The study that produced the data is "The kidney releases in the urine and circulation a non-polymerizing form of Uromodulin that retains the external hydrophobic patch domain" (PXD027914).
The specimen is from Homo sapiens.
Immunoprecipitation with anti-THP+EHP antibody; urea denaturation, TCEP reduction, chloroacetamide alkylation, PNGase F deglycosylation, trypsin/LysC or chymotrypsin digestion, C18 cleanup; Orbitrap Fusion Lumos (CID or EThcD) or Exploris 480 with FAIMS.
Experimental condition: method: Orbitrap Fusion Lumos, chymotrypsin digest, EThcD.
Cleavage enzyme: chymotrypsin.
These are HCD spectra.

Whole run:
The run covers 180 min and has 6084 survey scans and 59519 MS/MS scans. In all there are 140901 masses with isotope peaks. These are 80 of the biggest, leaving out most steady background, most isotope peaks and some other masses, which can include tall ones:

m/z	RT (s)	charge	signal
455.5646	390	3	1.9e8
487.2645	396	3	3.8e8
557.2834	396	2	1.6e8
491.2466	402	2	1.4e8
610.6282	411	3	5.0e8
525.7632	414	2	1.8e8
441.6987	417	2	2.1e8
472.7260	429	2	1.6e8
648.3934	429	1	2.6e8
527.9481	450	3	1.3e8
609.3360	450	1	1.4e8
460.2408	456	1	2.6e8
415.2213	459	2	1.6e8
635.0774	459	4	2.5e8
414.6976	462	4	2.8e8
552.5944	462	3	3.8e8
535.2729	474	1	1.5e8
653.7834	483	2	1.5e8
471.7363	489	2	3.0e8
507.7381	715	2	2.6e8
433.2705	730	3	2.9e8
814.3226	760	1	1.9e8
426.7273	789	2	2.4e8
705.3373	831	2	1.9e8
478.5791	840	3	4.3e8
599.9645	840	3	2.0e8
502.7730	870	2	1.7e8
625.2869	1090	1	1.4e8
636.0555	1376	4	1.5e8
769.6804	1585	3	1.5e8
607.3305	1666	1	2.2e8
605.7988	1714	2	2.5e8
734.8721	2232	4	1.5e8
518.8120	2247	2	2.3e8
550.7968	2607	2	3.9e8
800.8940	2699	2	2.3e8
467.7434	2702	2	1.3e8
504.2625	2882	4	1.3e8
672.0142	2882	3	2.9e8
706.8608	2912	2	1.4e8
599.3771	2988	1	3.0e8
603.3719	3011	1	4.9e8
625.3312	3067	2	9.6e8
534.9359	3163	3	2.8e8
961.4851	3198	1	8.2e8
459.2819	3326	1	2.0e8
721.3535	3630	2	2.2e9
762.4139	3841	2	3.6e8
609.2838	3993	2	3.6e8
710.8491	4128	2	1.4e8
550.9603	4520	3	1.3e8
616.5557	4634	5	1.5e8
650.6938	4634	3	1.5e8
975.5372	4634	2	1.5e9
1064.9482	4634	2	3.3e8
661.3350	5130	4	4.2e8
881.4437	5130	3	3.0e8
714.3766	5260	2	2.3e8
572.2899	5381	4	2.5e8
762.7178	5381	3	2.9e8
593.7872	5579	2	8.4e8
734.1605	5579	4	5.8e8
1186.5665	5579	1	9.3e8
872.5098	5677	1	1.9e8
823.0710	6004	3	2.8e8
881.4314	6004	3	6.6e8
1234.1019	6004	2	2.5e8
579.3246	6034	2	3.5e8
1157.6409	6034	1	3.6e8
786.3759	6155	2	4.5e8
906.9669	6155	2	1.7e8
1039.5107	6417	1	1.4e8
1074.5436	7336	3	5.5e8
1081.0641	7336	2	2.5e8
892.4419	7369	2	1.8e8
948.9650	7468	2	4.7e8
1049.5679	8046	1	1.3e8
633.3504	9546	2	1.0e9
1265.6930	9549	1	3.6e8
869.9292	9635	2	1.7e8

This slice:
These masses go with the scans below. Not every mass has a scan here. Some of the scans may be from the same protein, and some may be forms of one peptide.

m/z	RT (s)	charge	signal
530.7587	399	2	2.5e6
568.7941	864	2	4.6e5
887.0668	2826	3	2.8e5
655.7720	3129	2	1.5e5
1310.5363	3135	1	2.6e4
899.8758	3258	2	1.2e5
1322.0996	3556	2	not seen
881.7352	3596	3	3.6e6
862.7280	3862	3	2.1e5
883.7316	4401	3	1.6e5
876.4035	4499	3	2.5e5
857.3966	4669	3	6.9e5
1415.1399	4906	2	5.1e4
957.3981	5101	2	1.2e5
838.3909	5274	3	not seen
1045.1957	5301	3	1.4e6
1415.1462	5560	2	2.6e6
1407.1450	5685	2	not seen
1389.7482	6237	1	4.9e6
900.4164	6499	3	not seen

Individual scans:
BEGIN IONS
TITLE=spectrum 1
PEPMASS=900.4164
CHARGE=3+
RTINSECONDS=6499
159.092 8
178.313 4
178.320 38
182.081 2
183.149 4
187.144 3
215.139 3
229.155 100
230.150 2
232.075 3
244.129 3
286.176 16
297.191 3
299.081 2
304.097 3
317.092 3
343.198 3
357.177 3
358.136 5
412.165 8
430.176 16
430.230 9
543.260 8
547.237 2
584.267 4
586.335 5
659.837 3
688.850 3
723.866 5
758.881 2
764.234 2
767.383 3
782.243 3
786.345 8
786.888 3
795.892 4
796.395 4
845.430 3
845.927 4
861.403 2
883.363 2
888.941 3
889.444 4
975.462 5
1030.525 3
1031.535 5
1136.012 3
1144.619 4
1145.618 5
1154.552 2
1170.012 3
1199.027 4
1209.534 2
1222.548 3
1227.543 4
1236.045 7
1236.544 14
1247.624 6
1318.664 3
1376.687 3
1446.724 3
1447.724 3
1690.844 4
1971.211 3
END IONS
Matches:
#1 WGTKIKDAMICAGASGVSSCMGDSGGPL (very high)
Peak annotations:
y2 229.155
y3 286.176
y4 343.198
y5 430.230
b5 586.335
b9 1031.535
b10 1144.619
b11 1247.624
b12 1318.664
b12²⁺ 659.837
b14 1446.724
b14²⁺ 723.866
b15²⁺ 767.383
b16²⁺ 795.892
b17²⁺ 845.430
b18²⁺ 888.941
b26²⁺ 1236.045
y7-H2O 584.267
b16-H2O²⁺ 786.888
b24-H2O²⁺ 1170.012
b25-NH3²⁺ 1199.027
b26-NH3²⁺ 1227.543
int. TK 230.150
int. CAG 232.075
int. KD 244.129
int. MGD 304.097
immonium W 159.092
b16²⁺+i 796.395
b17²⁺+i 845.927
b18²⁺+i 889.444
b10+i 1145.618
b26²⁺+i 1236.544
b14+i 1447.724

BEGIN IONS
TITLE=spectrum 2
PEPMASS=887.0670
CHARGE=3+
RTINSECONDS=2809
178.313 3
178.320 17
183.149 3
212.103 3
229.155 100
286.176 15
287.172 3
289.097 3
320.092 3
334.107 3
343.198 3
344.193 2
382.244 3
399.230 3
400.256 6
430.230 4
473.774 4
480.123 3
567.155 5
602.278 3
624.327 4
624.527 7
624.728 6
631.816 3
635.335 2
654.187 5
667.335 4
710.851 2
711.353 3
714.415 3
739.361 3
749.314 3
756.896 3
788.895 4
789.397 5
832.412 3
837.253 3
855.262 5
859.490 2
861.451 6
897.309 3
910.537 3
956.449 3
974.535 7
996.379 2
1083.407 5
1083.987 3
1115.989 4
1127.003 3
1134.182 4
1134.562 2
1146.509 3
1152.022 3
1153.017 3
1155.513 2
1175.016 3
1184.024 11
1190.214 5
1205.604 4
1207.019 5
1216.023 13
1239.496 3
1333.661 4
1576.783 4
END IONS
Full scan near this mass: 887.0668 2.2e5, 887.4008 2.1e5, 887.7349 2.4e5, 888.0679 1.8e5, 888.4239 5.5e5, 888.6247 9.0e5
Against scan 1, the neutral mass is about 40.05 Da lighter. Recurring here: scan 1's y2, y3, y4 and y5. Moved by the same mass, divided by the ion's charge: that scan's b26²⁺ to 1216.023 (b25²⁺ here).
Matches:
#1 GTKIKDAM[Oxidation]IC[Carbamidomethyl]AGASGVSSC[Carbamidomethyl]M[Oxidation]GDSGGPL (very high)
Peak annotations:
y2 229.155
y3 286.176
y4 343.198
y5 430.230
y7 602.278
y8 749.314
y10 996.379
y11 1083.407
y13 1239.496
b3 287.172
b4 400.256
b7 714.415
b8 861.451
b9 974.535
b10 1134.562
b11 1205.604
b12²⁺ 631.816
b13 1333.661
b13²⁺ 667.335
b14²⁺ 710.851
b15²⁺ 739.361
b16 1576.783
b16²⁺ 788.895
b17²⁺ 832.412
b25²⁺ 1216.023
b4-H2O 382.244
b9-CH4SO 910.537
b25-H2O²⁺ 1207.019
int. GGP 212.103
int. C[Carbamidomethyl]AG 289.097
int. M[Oxidation]GD 320.092
int. DAM[Oxidation] 334.107
int. C[Carbamidomethyl]M[Oxidation]GD 480.123
b14²⁺+i 711.353
b16²⁺+i 789.397

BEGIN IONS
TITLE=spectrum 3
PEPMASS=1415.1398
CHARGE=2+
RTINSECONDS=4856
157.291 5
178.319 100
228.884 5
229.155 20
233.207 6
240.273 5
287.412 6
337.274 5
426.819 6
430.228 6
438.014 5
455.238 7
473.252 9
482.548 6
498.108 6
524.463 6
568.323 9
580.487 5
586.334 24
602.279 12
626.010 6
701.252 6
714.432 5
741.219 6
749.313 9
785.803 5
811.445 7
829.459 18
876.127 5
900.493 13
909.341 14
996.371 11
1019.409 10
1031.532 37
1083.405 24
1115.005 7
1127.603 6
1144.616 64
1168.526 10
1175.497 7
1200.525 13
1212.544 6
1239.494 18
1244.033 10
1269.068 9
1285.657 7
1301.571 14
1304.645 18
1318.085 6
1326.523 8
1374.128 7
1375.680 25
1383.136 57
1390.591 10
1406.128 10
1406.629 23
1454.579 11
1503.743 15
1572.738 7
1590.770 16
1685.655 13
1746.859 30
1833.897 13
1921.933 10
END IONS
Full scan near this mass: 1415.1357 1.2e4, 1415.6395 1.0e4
Against scan 1, the neutral mass is about 130.04 Da heavier. The peaks in common include that scan's b5, b9, b10, y2 and y5.
Matches:
#1 WGTKIKDAMIC[Carbamidomethyl]AGASGVSSC[Carbamidomethyl]M[Oxidation]GDSGGPL (very high)
Peak annotations:
y2 229.155
y5 430.228
y7 602.279
y8 749.313
y9 909.341
y10 996.371
y11 1083.405
y13 1239.494
y14 1326.523
y16 1454.579
y18 1685.655
b4 473.252
b5 586.334
b6 714.432
b7 829.459
b8 900.493
b9 1031.532
b10 1144.616
b11 1304.645
b12 1375.680
b14 1503.743
b15 1590.770
b17 1746.859
b18 1833.897
b23²⁺ 1200.525
b24²⁺ 1244.033
y11-CH4SO 1019.409
y13-CH4SO 1175.497
y16-CH4SO 1390.591
b4-H2O 455.238
b5-H2O 568.323
b7-H2O 811.445
precursor-CH4SO²⁺ 1383.136
precursor-H2O²⁺ 1406.128
precursor-NH3²⁺ 1406.629

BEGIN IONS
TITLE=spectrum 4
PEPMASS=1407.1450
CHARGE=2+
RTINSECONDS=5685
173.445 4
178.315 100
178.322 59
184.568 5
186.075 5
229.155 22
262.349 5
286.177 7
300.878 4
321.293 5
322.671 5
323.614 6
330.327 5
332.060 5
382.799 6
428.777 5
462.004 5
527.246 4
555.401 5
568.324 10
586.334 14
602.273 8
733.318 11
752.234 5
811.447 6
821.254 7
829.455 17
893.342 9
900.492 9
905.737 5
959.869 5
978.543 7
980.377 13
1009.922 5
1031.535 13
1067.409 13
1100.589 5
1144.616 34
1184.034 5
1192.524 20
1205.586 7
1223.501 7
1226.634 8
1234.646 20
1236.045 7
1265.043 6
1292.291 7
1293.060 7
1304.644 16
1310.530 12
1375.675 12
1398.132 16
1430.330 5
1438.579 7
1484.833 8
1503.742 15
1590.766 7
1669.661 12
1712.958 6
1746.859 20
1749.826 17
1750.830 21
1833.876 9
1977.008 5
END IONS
Against scan 1, the neutral mass is about 114.05 Da heavier. The peaks in common include that scan's b5, b9, b10, y2 and y3. Moved by the same mass, divided by the ion's charge: scan 1's b26²⁺ to 1293.060.
Matches:
#1 WGTKIKDAMIC[Carbamidomethyl]AGASGVSSC[Carbamidomethyl]MGDSGGPL (very high)
Peak annotations:
y2 229.155
y3 286.177
y7 602.273
y8 733.318
y9 893.342
y10 980.377
y11 1067.409
y13 1223.501
y14 1310.530
y16 1438.579
y18 1669.661
b5 586.334
b7 829.455
b8 900.492
b9 1031.535
b10 1144.616
b11 1304.644
b12 1375.675
b14 1503.742
b15 1590.766
b17 1746.859
b18 1833.876
b23²⁺ 1192.524
b24²⁺ 1236.045
b26²⁺ 1293.060
y6-H2O 527.246
b5-H2O 568.324
b7-H2O 811.447
b23-NH3²⁺ 1184.034
precursor-H2O²⁺ 1398.132

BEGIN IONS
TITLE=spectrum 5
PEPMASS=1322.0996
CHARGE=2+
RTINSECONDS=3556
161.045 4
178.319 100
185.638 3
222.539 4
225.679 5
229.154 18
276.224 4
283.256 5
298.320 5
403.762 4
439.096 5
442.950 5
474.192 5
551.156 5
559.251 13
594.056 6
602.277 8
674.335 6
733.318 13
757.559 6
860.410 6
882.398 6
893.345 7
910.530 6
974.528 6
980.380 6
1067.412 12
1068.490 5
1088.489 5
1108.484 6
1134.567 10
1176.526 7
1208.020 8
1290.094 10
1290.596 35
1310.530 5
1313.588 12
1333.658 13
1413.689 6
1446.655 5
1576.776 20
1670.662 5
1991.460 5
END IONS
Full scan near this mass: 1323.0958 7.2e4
Relative to scan 2, this peptide measures about 15.99 Da lighter. Recurring here: that scan's b9, b10, b13, b16, y2 and y7. Moved by the same mass, divided by the ion's charge: that scan's b25²⁺ to 1208.020, y8 to 733.318, y10 to 980.380, y11 to 1067.412.
Matches:
#1 GTKIKDAM[Oxidation]IC[Carbamidomethyl]AGASGVSSC[Carbamidomethyl]MGDSGGPL (high)
Peak annotations:
y2 229.154
y7 602.277
y8 733.318
y9 893.345
y10 980.380
y11 1067.412
y14 1310.530
b9 974.528
b10 1134.567
b13 1333.658
b16 1576.776
b25²⁺ 1208.020
b9-CH4SO 910.530
precursor-CH4SO²⁺ 1290.094
precursor-NH3²⁺ 1313.588

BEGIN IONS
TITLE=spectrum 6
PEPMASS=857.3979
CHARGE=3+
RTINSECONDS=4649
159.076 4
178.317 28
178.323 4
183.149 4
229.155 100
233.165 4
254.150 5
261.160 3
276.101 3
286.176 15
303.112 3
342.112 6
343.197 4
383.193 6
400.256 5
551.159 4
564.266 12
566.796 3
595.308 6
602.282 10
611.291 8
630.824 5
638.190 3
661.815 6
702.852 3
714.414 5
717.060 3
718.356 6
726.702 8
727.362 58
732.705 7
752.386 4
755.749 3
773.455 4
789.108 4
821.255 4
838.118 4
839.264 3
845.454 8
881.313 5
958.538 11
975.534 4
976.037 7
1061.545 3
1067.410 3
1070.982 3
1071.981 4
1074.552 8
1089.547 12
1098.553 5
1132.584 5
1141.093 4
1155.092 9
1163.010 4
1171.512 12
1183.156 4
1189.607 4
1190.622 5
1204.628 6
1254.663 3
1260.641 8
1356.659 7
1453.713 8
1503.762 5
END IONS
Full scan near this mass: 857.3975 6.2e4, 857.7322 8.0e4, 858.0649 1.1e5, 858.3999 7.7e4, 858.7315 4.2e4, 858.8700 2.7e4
Compared with scan 1, the neutral mass is about 129.06 Da lighter. Shared peaks include scan 1's y2, y3 and y4. Shifted by that mass, divided by the ion's charge: scan 1's b12 to 1189.607 (b11 here), b12²⁺ to 595.308 (b11²⁺ here), b15²⁺ to 702.852 (b14²⁺ here), b26²⁺ to 1171.512 (b24²⁺ here).
Matches:
#1 TKIKDAMIC[Carbamidomethyl]AGASGVSSC[Carbamidomethyl]MGDSGGPL (high)
Peak annotations:
y2 229.155
y3 286.176
y4 343.197
y7 602.282
y11 1067.410
b9 1061.545
b10 1132.584
b10²⁺ 566.796
b11 1189.607
b11²⁺ 595.308
b12 1260.641
b12²⁺ 630.824
b14²⁺ 702.852
b15 1503.762
b15²⁺ 752.386
b21²⁺ 1070.982
b24²⁺ 1171.512
b24-NH3²⁺ 1163.010

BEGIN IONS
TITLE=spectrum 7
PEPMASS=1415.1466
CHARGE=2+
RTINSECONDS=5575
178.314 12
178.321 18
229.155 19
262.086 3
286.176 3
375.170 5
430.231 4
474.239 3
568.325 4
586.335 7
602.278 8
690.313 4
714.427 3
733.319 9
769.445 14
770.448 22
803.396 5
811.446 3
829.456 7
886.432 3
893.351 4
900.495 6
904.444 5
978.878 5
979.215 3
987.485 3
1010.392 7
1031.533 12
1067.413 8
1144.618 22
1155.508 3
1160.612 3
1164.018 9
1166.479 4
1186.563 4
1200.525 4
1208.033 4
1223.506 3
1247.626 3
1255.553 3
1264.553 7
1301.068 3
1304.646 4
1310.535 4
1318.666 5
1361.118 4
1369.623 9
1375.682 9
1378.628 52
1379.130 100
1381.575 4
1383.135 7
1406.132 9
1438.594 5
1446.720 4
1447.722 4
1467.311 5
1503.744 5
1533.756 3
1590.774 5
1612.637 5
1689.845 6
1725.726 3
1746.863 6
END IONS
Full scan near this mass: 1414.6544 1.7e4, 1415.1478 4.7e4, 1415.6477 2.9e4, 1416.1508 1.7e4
Same precursor as scan 3, but 12 min later. The peaks in common include that scan's b12, b14, b15, b17, b23²⁺, y2, y5 and y7.
Matches:
#1 WGTKIKDAMIC[Carbamidomethyl]AGASGVSSC[Carbamidomethyl]M[Oxidation]GDSGGPL (high)
#2 WGTKIKDAM[Oxidation]IC[Carbamidomethyl]AGASGVSSC[Carbamidomethyl]MGDSGGPL (very low)
Peak annotations for the leading candidate:
y2 229.155
y3 286.176
y5 430.231
y7 602.278
b5 586.335
b6 714.427
b7 829.456
b8 900.495
b9 1031.533
b10 1144.618
b11 1304.646
b12 1375.682
b14 1503.744
b15 1590.774
b17 1746.863
b23²⁺ 1200.525
b26²⁺ 1301.068
b5-H2O 568.325
b7-H2O 811.446
precursor-CH4SO²⁺ 1383.135
precursor-H2O²⁺ 1406.132

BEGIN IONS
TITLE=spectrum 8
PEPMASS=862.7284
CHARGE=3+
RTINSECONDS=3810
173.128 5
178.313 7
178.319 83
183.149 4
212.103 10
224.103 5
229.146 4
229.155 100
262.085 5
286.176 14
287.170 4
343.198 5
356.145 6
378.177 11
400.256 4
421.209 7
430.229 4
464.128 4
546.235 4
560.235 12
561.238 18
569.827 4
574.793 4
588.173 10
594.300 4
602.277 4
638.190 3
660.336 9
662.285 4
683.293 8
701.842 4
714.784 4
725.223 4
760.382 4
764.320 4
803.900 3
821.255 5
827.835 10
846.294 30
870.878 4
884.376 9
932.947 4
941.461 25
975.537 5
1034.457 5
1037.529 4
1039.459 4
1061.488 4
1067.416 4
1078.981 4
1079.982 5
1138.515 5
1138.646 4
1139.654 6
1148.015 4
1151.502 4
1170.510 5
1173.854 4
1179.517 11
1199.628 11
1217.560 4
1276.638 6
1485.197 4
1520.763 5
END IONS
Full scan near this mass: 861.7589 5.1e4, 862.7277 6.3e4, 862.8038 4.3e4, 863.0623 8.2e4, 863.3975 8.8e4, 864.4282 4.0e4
Compared with scan 6, this peptide measures about 15.99 Da heavier. The peaks in common include that scan's y2, y3, y4, y7 and y11. Moved by the same mass, divided by the ion's charge: that scan's b10²⁺ to 574.793, b12 to 1276.638, b15²⁺ to 760.382, b21²⁺ to 1078.981, b24²⁺ to 1179.517.
Matches:
#1 TKIKDAM[Oxidation]IC[Carbamidomethyl]AGASGVSSC[Carbamidomethyl]MGDSGGPL (high)
Peak annotations:
y2 229.155
y3 286.176
y4 343.198
y5 430.229
y7 602.277
y11 1067.416
b10²⁺ 574.793
b12 1276.638
b15²⁺ 760.382
b16²⁺ 803.900
b21²⁺ 1078.981
b24²⁺ 1179.517
b11-H2O²⁺ 594.300
b14-H2O²⁺ 701.842
b24-H2O²⁺ 1170.510
int. GGP 212.103
int. C[Carbamidomethyl]MGD 464.128

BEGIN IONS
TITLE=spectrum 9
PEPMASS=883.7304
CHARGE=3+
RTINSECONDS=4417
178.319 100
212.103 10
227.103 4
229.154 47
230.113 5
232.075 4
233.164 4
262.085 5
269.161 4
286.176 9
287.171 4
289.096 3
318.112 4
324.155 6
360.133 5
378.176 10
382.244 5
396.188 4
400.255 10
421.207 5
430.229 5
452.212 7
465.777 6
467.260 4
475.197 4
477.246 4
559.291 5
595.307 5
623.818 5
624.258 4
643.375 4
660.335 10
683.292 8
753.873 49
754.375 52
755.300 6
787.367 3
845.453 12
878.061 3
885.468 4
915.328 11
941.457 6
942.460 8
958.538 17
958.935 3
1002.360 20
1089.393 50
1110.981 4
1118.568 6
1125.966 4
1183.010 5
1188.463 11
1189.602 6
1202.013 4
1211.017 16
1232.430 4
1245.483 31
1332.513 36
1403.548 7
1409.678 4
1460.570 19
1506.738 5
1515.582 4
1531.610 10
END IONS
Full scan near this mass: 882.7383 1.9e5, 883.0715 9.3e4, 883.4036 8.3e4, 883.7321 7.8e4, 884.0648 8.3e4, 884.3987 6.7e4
Against scan 2, the neutral mass is about 10.01 Da lighter. Recurring here: that scan's b3, b4, y2, y3 and y5. Shifted by that mass, divided by the ion's charge: that scan's b25²⁺ to 1211.017.
Matches:
#1 GTKIKDAMIC[Carbamidomethyl]AGASGVSSC[Carbamidomethyl]MGDSGGPL and a sodium ion in place of a proton (+21.982 Da), position not fixed by the fragments (high)
Peak annotations:
y2 229.154
y3 286.176
y5 430.229
y7 624.258
y8 755.300
y9 915.328
y10 1002.360
y11 1089.393
y12 1188.463
y13 1245.483
y14 1332.513
y15 1403.548
y16 1460.570
y17 1531.610
b3 287.171
b4 400.255
b6 643.375
b8 845.453
b9 958.538
b10 1118.568
b11 1189.602
b11²⁺ 595.307
b12²⁺ 623.818
b25²⁺ 1211.017
b3-H2O 269.161
b4-H2O 382.244
b25-H2O²⁺ 1202.013
precursor-NH3³⁺ 878.061
int. GGP 212.103
int. C[Carbamidomethyl]A 232.075
int. C[Carbamidomethyl]AG 289.096
int. DAM 318.112
int. C[Carbamidomethyl]AGA 360.133

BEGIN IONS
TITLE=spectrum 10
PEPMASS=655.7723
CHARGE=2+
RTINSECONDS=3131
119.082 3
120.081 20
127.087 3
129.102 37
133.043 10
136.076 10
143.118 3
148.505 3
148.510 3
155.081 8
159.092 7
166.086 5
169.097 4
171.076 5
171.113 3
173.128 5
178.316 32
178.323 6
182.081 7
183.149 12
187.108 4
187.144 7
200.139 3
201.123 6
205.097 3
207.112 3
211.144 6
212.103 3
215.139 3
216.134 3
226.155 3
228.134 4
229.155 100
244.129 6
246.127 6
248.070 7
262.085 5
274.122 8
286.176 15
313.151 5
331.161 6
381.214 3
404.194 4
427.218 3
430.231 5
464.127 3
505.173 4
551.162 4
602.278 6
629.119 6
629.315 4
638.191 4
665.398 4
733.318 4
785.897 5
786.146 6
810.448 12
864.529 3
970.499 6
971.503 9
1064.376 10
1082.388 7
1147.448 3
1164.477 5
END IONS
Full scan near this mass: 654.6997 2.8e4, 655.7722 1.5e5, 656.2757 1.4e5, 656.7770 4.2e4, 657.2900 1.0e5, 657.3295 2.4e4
Relative to scan 6, this peptide measures about 1259.64 Da lighter. Recurring here: scan 6's y2, y3 and y7.
Matches:
#1 SGVSSC[Carbamidomethyl]MGDSGGPL (very high)
Peak annotations:
y2 229.155
y3 286.176
y5 430.231
y7 602.278
y8 733.318
b3 244.129
b4 331.161
b12 1082.388
y2-H2O 211.144
b4-H2O 313.151
b12-H2O 1064.376
a3 216.134
int. GGP 212.103
int. C[Carbamidomethyl]MGD 464.127
immonium C(cam) 133.043

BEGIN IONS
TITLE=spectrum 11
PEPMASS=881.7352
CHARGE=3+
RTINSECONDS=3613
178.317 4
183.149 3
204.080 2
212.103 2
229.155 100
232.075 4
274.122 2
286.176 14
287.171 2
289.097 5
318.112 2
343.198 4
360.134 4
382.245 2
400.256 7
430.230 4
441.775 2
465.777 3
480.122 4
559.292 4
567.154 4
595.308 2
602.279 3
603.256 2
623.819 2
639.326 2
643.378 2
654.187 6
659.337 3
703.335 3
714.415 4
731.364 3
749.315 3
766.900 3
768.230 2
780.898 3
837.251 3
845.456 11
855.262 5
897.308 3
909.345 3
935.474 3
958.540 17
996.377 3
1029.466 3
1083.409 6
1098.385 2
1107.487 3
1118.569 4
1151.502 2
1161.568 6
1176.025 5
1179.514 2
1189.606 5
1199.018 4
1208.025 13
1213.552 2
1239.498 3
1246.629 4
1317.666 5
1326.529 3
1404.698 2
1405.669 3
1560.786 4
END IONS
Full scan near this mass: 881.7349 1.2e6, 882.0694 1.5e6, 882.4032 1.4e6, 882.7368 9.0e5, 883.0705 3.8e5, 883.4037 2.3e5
Same neutral mass as scan 5, at another charge. A modification may sit on another residue here, which would move the fragments between the two sites. The peaks in common include that scan's b25²⁺, y2 and y7.
Matches:
#1 GTKIKDAMIC[Carbamidomethyl]AGASGVSSC[Carbamidomethyl]M[Oxidation]GDSGGPL (very high)
Peak annotations:
y2 229.155
y3 286.176
y4 343.198
y5 430.230
y7 602.279
y8 749.315
y9 909.345
y10 996.377
y11 1083.409
y13 1239.498
y14 1326.529
b3 287.171
b4 400.256
b6 643.378
b7 714.415
b8 845.456
b9 958.540
b10 1118.569
b11 1189.606
b11²⁺ 595.308
b12 1246.629
b12²⁺ 623.819
b13 1317.666
b13²⁺ 659.337
b14 1404.698
b15²⁺ 731.364
b16 1560.786
b16²⁺ 780.898
b22²⁺ 1107.487
b24²⁺ 1179.514
b25²⁺ 1208.025
b4-H2O 382.245
b25-H2O²⁺ 1199.018
int. C[Carbamidomethyl]A-CO 204.080
int. GGP 212.103
int. C[Carbamidomethyl]A 232.075
int. IC[Carbamidomethyl] 274.122
int. C[Carbamidomethyl]AG 289.097
int. DAM 318.112
int. C[Carbamidomethyl]AGA 360.134
int. C[Carbamidomethyl]M[Oxidation]GD 480.122

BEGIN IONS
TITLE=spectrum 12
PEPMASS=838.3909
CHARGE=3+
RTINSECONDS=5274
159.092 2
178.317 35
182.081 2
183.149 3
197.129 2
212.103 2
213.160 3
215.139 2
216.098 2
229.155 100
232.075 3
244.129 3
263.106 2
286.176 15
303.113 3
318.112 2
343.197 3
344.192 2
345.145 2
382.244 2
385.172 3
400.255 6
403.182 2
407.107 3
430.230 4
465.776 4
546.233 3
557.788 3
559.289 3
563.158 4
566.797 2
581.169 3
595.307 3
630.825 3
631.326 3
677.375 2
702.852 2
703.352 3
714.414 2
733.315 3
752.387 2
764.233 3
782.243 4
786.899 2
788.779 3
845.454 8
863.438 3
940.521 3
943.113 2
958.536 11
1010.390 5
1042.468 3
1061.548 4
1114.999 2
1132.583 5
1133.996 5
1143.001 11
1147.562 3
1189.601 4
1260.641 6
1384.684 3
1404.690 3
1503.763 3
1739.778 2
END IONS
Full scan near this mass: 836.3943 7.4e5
Relative to scan 6, this peptide measures about 57.02 Da lighter. Shared peaks include scan 6's y2, y3 and y4. Shifted by that mass, divided by the ion's charge: that scan's b11 to 1132.583, b11²⁺ to 566.797, b21²⁺ to 1042.468 (b22²⁺ here), b24²⁺ to 1143.001 (b25²⁺ here), y11 to 1010.390.
Matches:
#1 GTKIKDAMICAGASGVSSCMGDSGGPL (very high)
Peak annotations:
y2 229.155
y3 286.176
y4 343.197
y5 430.230
y8 733.315
y11 1010.390
b4 400.255
b7 714.414
b8 845.454
b9 958.536
b10 1061.548
b11 1132.583
b11²⁺ 566.797
b12 1189.601
b12²⁺ 595.307
b13 1260.641
b13²⁺ 630.825
b15 1404.690
b15²⁺ 702.852
b16 1503.763
b16²⁺ 752.387
b22²⁺ 1042.468
b25²⁺ 1143.001
b4-H2O 382.244
b9-H2O 940.521
b11-H2O²⁺ 557.788
b17-H2O²⁺ 786.899
b25-H2O²⁺ 1133.996
int. GGP 212.103
int. GAS 216.098
int. CAG 232.075
int. KD 244.129
int. CAGA 303.113
int. DAM 318.112
int. CMGD 407.107
b13²⁺+i 631.326
b15²⁺+i 703.352

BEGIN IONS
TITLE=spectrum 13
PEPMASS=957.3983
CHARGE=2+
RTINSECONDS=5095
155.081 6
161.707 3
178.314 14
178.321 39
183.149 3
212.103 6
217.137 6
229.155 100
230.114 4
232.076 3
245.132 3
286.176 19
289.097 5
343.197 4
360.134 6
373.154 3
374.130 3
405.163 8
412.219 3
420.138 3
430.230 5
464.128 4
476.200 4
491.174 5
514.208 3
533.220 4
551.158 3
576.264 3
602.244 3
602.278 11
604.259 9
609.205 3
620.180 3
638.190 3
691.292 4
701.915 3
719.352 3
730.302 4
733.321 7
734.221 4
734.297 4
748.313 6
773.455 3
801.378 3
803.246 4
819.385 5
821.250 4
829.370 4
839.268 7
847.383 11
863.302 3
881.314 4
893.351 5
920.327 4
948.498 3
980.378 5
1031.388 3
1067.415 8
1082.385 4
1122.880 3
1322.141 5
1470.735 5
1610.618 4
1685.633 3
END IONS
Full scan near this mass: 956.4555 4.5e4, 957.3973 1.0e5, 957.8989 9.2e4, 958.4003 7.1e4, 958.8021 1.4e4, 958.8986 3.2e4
Against scan 12, this peptide measures about 599.37 Da lighter. Shared peaks include scan 12's y2, y3, y4, y5 and y8. Shifted by that mass: that scan's b11 to 533.220 (b5 here).
Matches:
#1 MIC[Carbamidomethyl]AGASGVSSC[Carbamidomethyl]MGDSGGPL (very high)
Peak annotations:
y2 229.155
y3 286.176
y4 343.197
y5 430.230
y7 602.278
y8 733.321
y9 893.351
y10 980.378
y11 1067.415
b2 245.132
b3 405.163
b4 476.200
b5 533.220
b6 604.259
b7 691.292
b8 748.313
b9 847.383
b18 1685.633
y5-H2O 412.219
b8-H2O 730.302
b9-H2O 829.370
b17-H2O 1610.618
a2 217.137
a6 576.264
a9 819.385
int. GP 155.081
int. GGP 212.103
int. C[Carbamidomethyl]A 232.076
int. C[Carbamidomethyl]AG 289.097
int. C[Carbamidomethyl]AGA 360.134
int. C[Carbamidomethyl]MGD 464.128

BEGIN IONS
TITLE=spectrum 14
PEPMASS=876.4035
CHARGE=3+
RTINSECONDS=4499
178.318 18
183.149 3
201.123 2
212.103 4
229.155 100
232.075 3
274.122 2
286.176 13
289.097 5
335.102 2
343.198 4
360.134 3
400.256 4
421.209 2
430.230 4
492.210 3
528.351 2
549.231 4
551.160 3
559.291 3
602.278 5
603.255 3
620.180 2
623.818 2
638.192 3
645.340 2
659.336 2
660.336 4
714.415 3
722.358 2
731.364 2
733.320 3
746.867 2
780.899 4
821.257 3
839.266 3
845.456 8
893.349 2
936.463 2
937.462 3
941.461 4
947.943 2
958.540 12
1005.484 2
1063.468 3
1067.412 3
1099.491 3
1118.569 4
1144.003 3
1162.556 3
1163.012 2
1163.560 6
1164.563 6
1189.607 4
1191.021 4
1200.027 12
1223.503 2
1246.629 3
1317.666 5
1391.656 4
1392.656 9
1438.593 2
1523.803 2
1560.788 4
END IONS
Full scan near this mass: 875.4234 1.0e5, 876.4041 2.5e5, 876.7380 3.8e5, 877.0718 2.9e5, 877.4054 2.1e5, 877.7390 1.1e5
Compared with scan 12, this peptide measures about 114.04 Da heavier. Recurring here: that scan's b7, b8, b9, y2, y3, y4, y5 and y8. Shifted by that mass, divided by the ion's charge: scan 12's b11 to 1246.629 (b12 here), b11²⁺ to 623.818 (b12²⁺ here), b22²⁺ to 1099.491, b25²⁺ to 1200.027.
Matches:
#1 GTKIKDAMIC[Carbamidomethyl]AGASGVSSC[Carbamidomethyl]MGDSGGPL (very high)
Peak annotations:
y2 229.155
y3 286.176
y4 343.198
y5 430.230
y7 602.278
y8 733.320
y9 893.349
y11 1067.412
y13 1223.503
y16 1438.593
b4 400.256
b5 528.351
b7 714.415
b8 845.456
b9 958.540
b10 1118.569
b11 1189.607
b12 1246.629
b12²⁺ 623.818
b13 1317.666
b13²⁺ 659.336
b15²⁺ 731.364
b16 1560.788
b16²⁺ 780.899
b19²⁺ 947.943
b22²⁺ 1099.491
b25²⁺ 1200.027
b15-H2O²⁺ 722.358
b24-NH3²⁺ 1163.012
b25-H2O²⁺ 1191.021
int. GGP 212.103
int. C[Carbamidomethyl]A 232.075
int. IC[Carbamidomethyl] 274.122
int. C[Carbamidomethyl]AG 289.097
int. SSC[Carbamidomethyl] 335.102
int. C[Carbamidomethyl]AGA 360.134

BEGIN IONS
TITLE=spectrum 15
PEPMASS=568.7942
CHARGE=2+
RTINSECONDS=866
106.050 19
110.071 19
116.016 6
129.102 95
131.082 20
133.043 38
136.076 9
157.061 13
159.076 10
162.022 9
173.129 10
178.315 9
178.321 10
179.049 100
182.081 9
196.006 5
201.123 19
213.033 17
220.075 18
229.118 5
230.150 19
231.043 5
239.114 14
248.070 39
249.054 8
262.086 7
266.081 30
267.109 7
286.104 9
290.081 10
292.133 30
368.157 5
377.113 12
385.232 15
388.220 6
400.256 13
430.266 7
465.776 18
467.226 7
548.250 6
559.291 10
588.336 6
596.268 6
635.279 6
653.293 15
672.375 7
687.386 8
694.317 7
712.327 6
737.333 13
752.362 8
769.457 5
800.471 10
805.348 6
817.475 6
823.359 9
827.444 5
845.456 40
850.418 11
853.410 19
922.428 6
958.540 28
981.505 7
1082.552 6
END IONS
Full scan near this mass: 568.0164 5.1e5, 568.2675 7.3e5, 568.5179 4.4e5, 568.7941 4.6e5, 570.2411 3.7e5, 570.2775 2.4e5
Against scan 12, this peptide measures about 1376.58 Da lighter. The peaks in common include scan 12's b4, b8 and b9.
Matches:
#1 GTKIKDAMIC[Carbamidomethyl] (very high)
Peak annotations:
y1 179.049
y2 292.133
y6 737.333
y7 850.418
b2 159.076
b4 400.256
b8 845.456
b9 958.540
b8-H2O 827.444
a2 131.082
immonium C(cam) 133.043

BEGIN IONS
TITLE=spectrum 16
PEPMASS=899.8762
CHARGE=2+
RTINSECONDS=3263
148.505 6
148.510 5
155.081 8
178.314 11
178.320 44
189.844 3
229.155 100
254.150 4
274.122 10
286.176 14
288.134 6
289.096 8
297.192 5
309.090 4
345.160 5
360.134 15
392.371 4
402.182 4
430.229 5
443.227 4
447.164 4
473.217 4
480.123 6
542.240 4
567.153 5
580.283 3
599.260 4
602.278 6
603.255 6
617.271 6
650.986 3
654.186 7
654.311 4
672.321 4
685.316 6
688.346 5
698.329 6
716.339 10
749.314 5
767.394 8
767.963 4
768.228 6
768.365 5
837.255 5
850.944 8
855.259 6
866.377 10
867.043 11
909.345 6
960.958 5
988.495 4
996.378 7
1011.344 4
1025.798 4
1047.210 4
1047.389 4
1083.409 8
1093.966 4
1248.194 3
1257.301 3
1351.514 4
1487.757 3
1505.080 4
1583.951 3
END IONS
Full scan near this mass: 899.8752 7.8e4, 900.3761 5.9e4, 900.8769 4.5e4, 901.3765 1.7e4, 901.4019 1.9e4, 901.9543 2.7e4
Against scan 8, this peptide measures about 787.43 Da lighter. Shared peaks include that scan's y2, y3, y5 and y7.
Matches:
#1 IC[Carbamidomethyl]AGASGVSSC[Carbamidomethyl]M[Oxidation]GDSGGPL (very high)
Peak annotations:
y2 229.155
y3 286.176
y5 430.229
y7 602.278
y8 749.314
y9 909.345
y10 996.378
y11 1083.409
b2 274.122
b3 345.160
b4 402.182
b5 473.217
b7 617.271
b8 716.339
y8-CH4SO 685.316
b6-H2O 542.240
b7-H2O 599.260
b8-H2O 698.329
b14-H2O 1351.514
a8 688.346
int. GP 155.081
int. C[Carbamidomethyl]AG 289.096
int. C[Carbamidomethyl]AGA 360.134
int. C[Carbamidomethyl]M[Oxidation]GD 480.123

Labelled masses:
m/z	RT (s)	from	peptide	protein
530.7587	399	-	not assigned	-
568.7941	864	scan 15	GTKIKDAMIC[Carbamidomethyl]	Chymotrypsinogen A (P00766) of Bos taurus, a contaminant
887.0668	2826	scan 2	GTKIKDAM[Oxidation]IC[Carbamidomethyl]AGASGVSSC[Carbamidomethyl]M[Oxidation]GDSGGPL	Chymotrypsinogen A (P00766) of Bos taurus, a contaminant
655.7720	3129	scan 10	SGVSSC[Carbamidomethyl]MGDSGGPL	Chymotrypsinogen A (P00766) of Bos taurus (or a close relative), a contaminant
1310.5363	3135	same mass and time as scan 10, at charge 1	SGVSSC[Carbamidomethyl]MGDSGGPL	Chymotrypsinogen A (P00766) of Bos taurus (or a close relative), a contaminant
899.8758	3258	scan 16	IC[Carbamidomethyl]AGASGVSSC[Carbamidomethyl]M[Oxidation]GDSGGPL	Chymotrypsinogen A (P00766) of Bos taurus (or a close relative), a contaminant
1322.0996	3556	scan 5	GTKIKDAM[Oxidation]IC[Carbamidomethyl]AGASGVSSC[Carbamidomethyl]MGDSGGPL	Chymotrypsinogen A (P00766) of Bos taurus, a contaminant
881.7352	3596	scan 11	GTKIKDAMIC[Carbamidomethyl]AGASGVSSC[Carbamidomethyl]M[Oxidation]GDSGGPL	Chymotrypsinogen A (P00766) of Bos taurus, a contaminant
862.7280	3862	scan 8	TKIKDAM[Oxidation]IC[Carbamidomethyl]AGASGVSSC[Carbamidomethyl]MGDSGGPL	Chymotrypsinogen A (P00766) of Bos taurus, a contaminant
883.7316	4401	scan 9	GTKIKDAMIC[Carbamidomethyl]AGASGVSSC[Carbamidomethyl]MGDSGGPL, carrying a sodium ion in place of a proton (+21.982 Da) at an undetermined site	Chymotrypsinogen A (P00766) of Bos taurus, a contaminant
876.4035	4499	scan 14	GTKIKDAMIC[Carbamidomethyl]AGASGVSSC[Carbamidomethyl]MGDSGGPL	Chymotrypsinogen A (P00766) of Bos taurus, a contaminant
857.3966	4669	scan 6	TKIKDAMIC[Carbamidomethyl]AGASGVSSC[Carbamidomethyl]MGDSGGPL	Chymotrypsinogen A (P00766) of Bos taurus, a contaminant
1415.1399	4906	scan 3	WGTKIKDAMIC[Carbamidomethyl]AGASGVSSC[Carbamidomethyl]M[Oxidation]GDSGGPL	Chymotrypsinogen A (P00766) of Bos taurus, a contaminant
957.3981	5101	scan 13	MIC[Carbamidomethyl]AGASGVSSC[Carbamidomethyl]MGDSGGPL	Chymotrypsinogen A (P00766) of Bos taurus (or a close relative), a contaminant
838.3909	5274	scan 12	GTKIKDAMICAGASGVSSCMGDSGGPL	Chymotrypsinogen A (P00766) of Bos taurus, a contaminant
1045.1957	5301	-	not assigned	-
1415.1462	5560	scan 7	WGTKIKDAMIC[Carbamidomethyl]AGASGVSSC[Carbamidomethyl]M[Oxidation]GDSGGPL (site uncertain)	Chymotrypsinogen A (P00766) of Bos taurus, a contaminant
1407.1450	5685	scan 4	WGTKIKDAMIC[Carbamidomethyl]AGASGVSSC[Carbamidomethyl]MGDSGGPL	Chymotrypsinogen A (P00766) of Bos taurus, a contaminant
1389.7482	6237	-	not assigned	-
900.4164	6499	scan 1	WGTKIKDAMICAGASGVSSCMGDSGGPL	Chymotrypsinogen A (P00766) of Bos taurus, a contaminant

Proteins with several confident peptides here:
- Scans 1, 2, 3, 4, 5, 6, 7, 8, 9, 10, 11, 12, 13, 14, 15 and 16: 7 peptides of Chymotrypsinogen A (P00766, Bos taurus), a common contaminant. These scans cover residues 172-199 of its 245 residues. 3 of the peptides could also come from a close relative.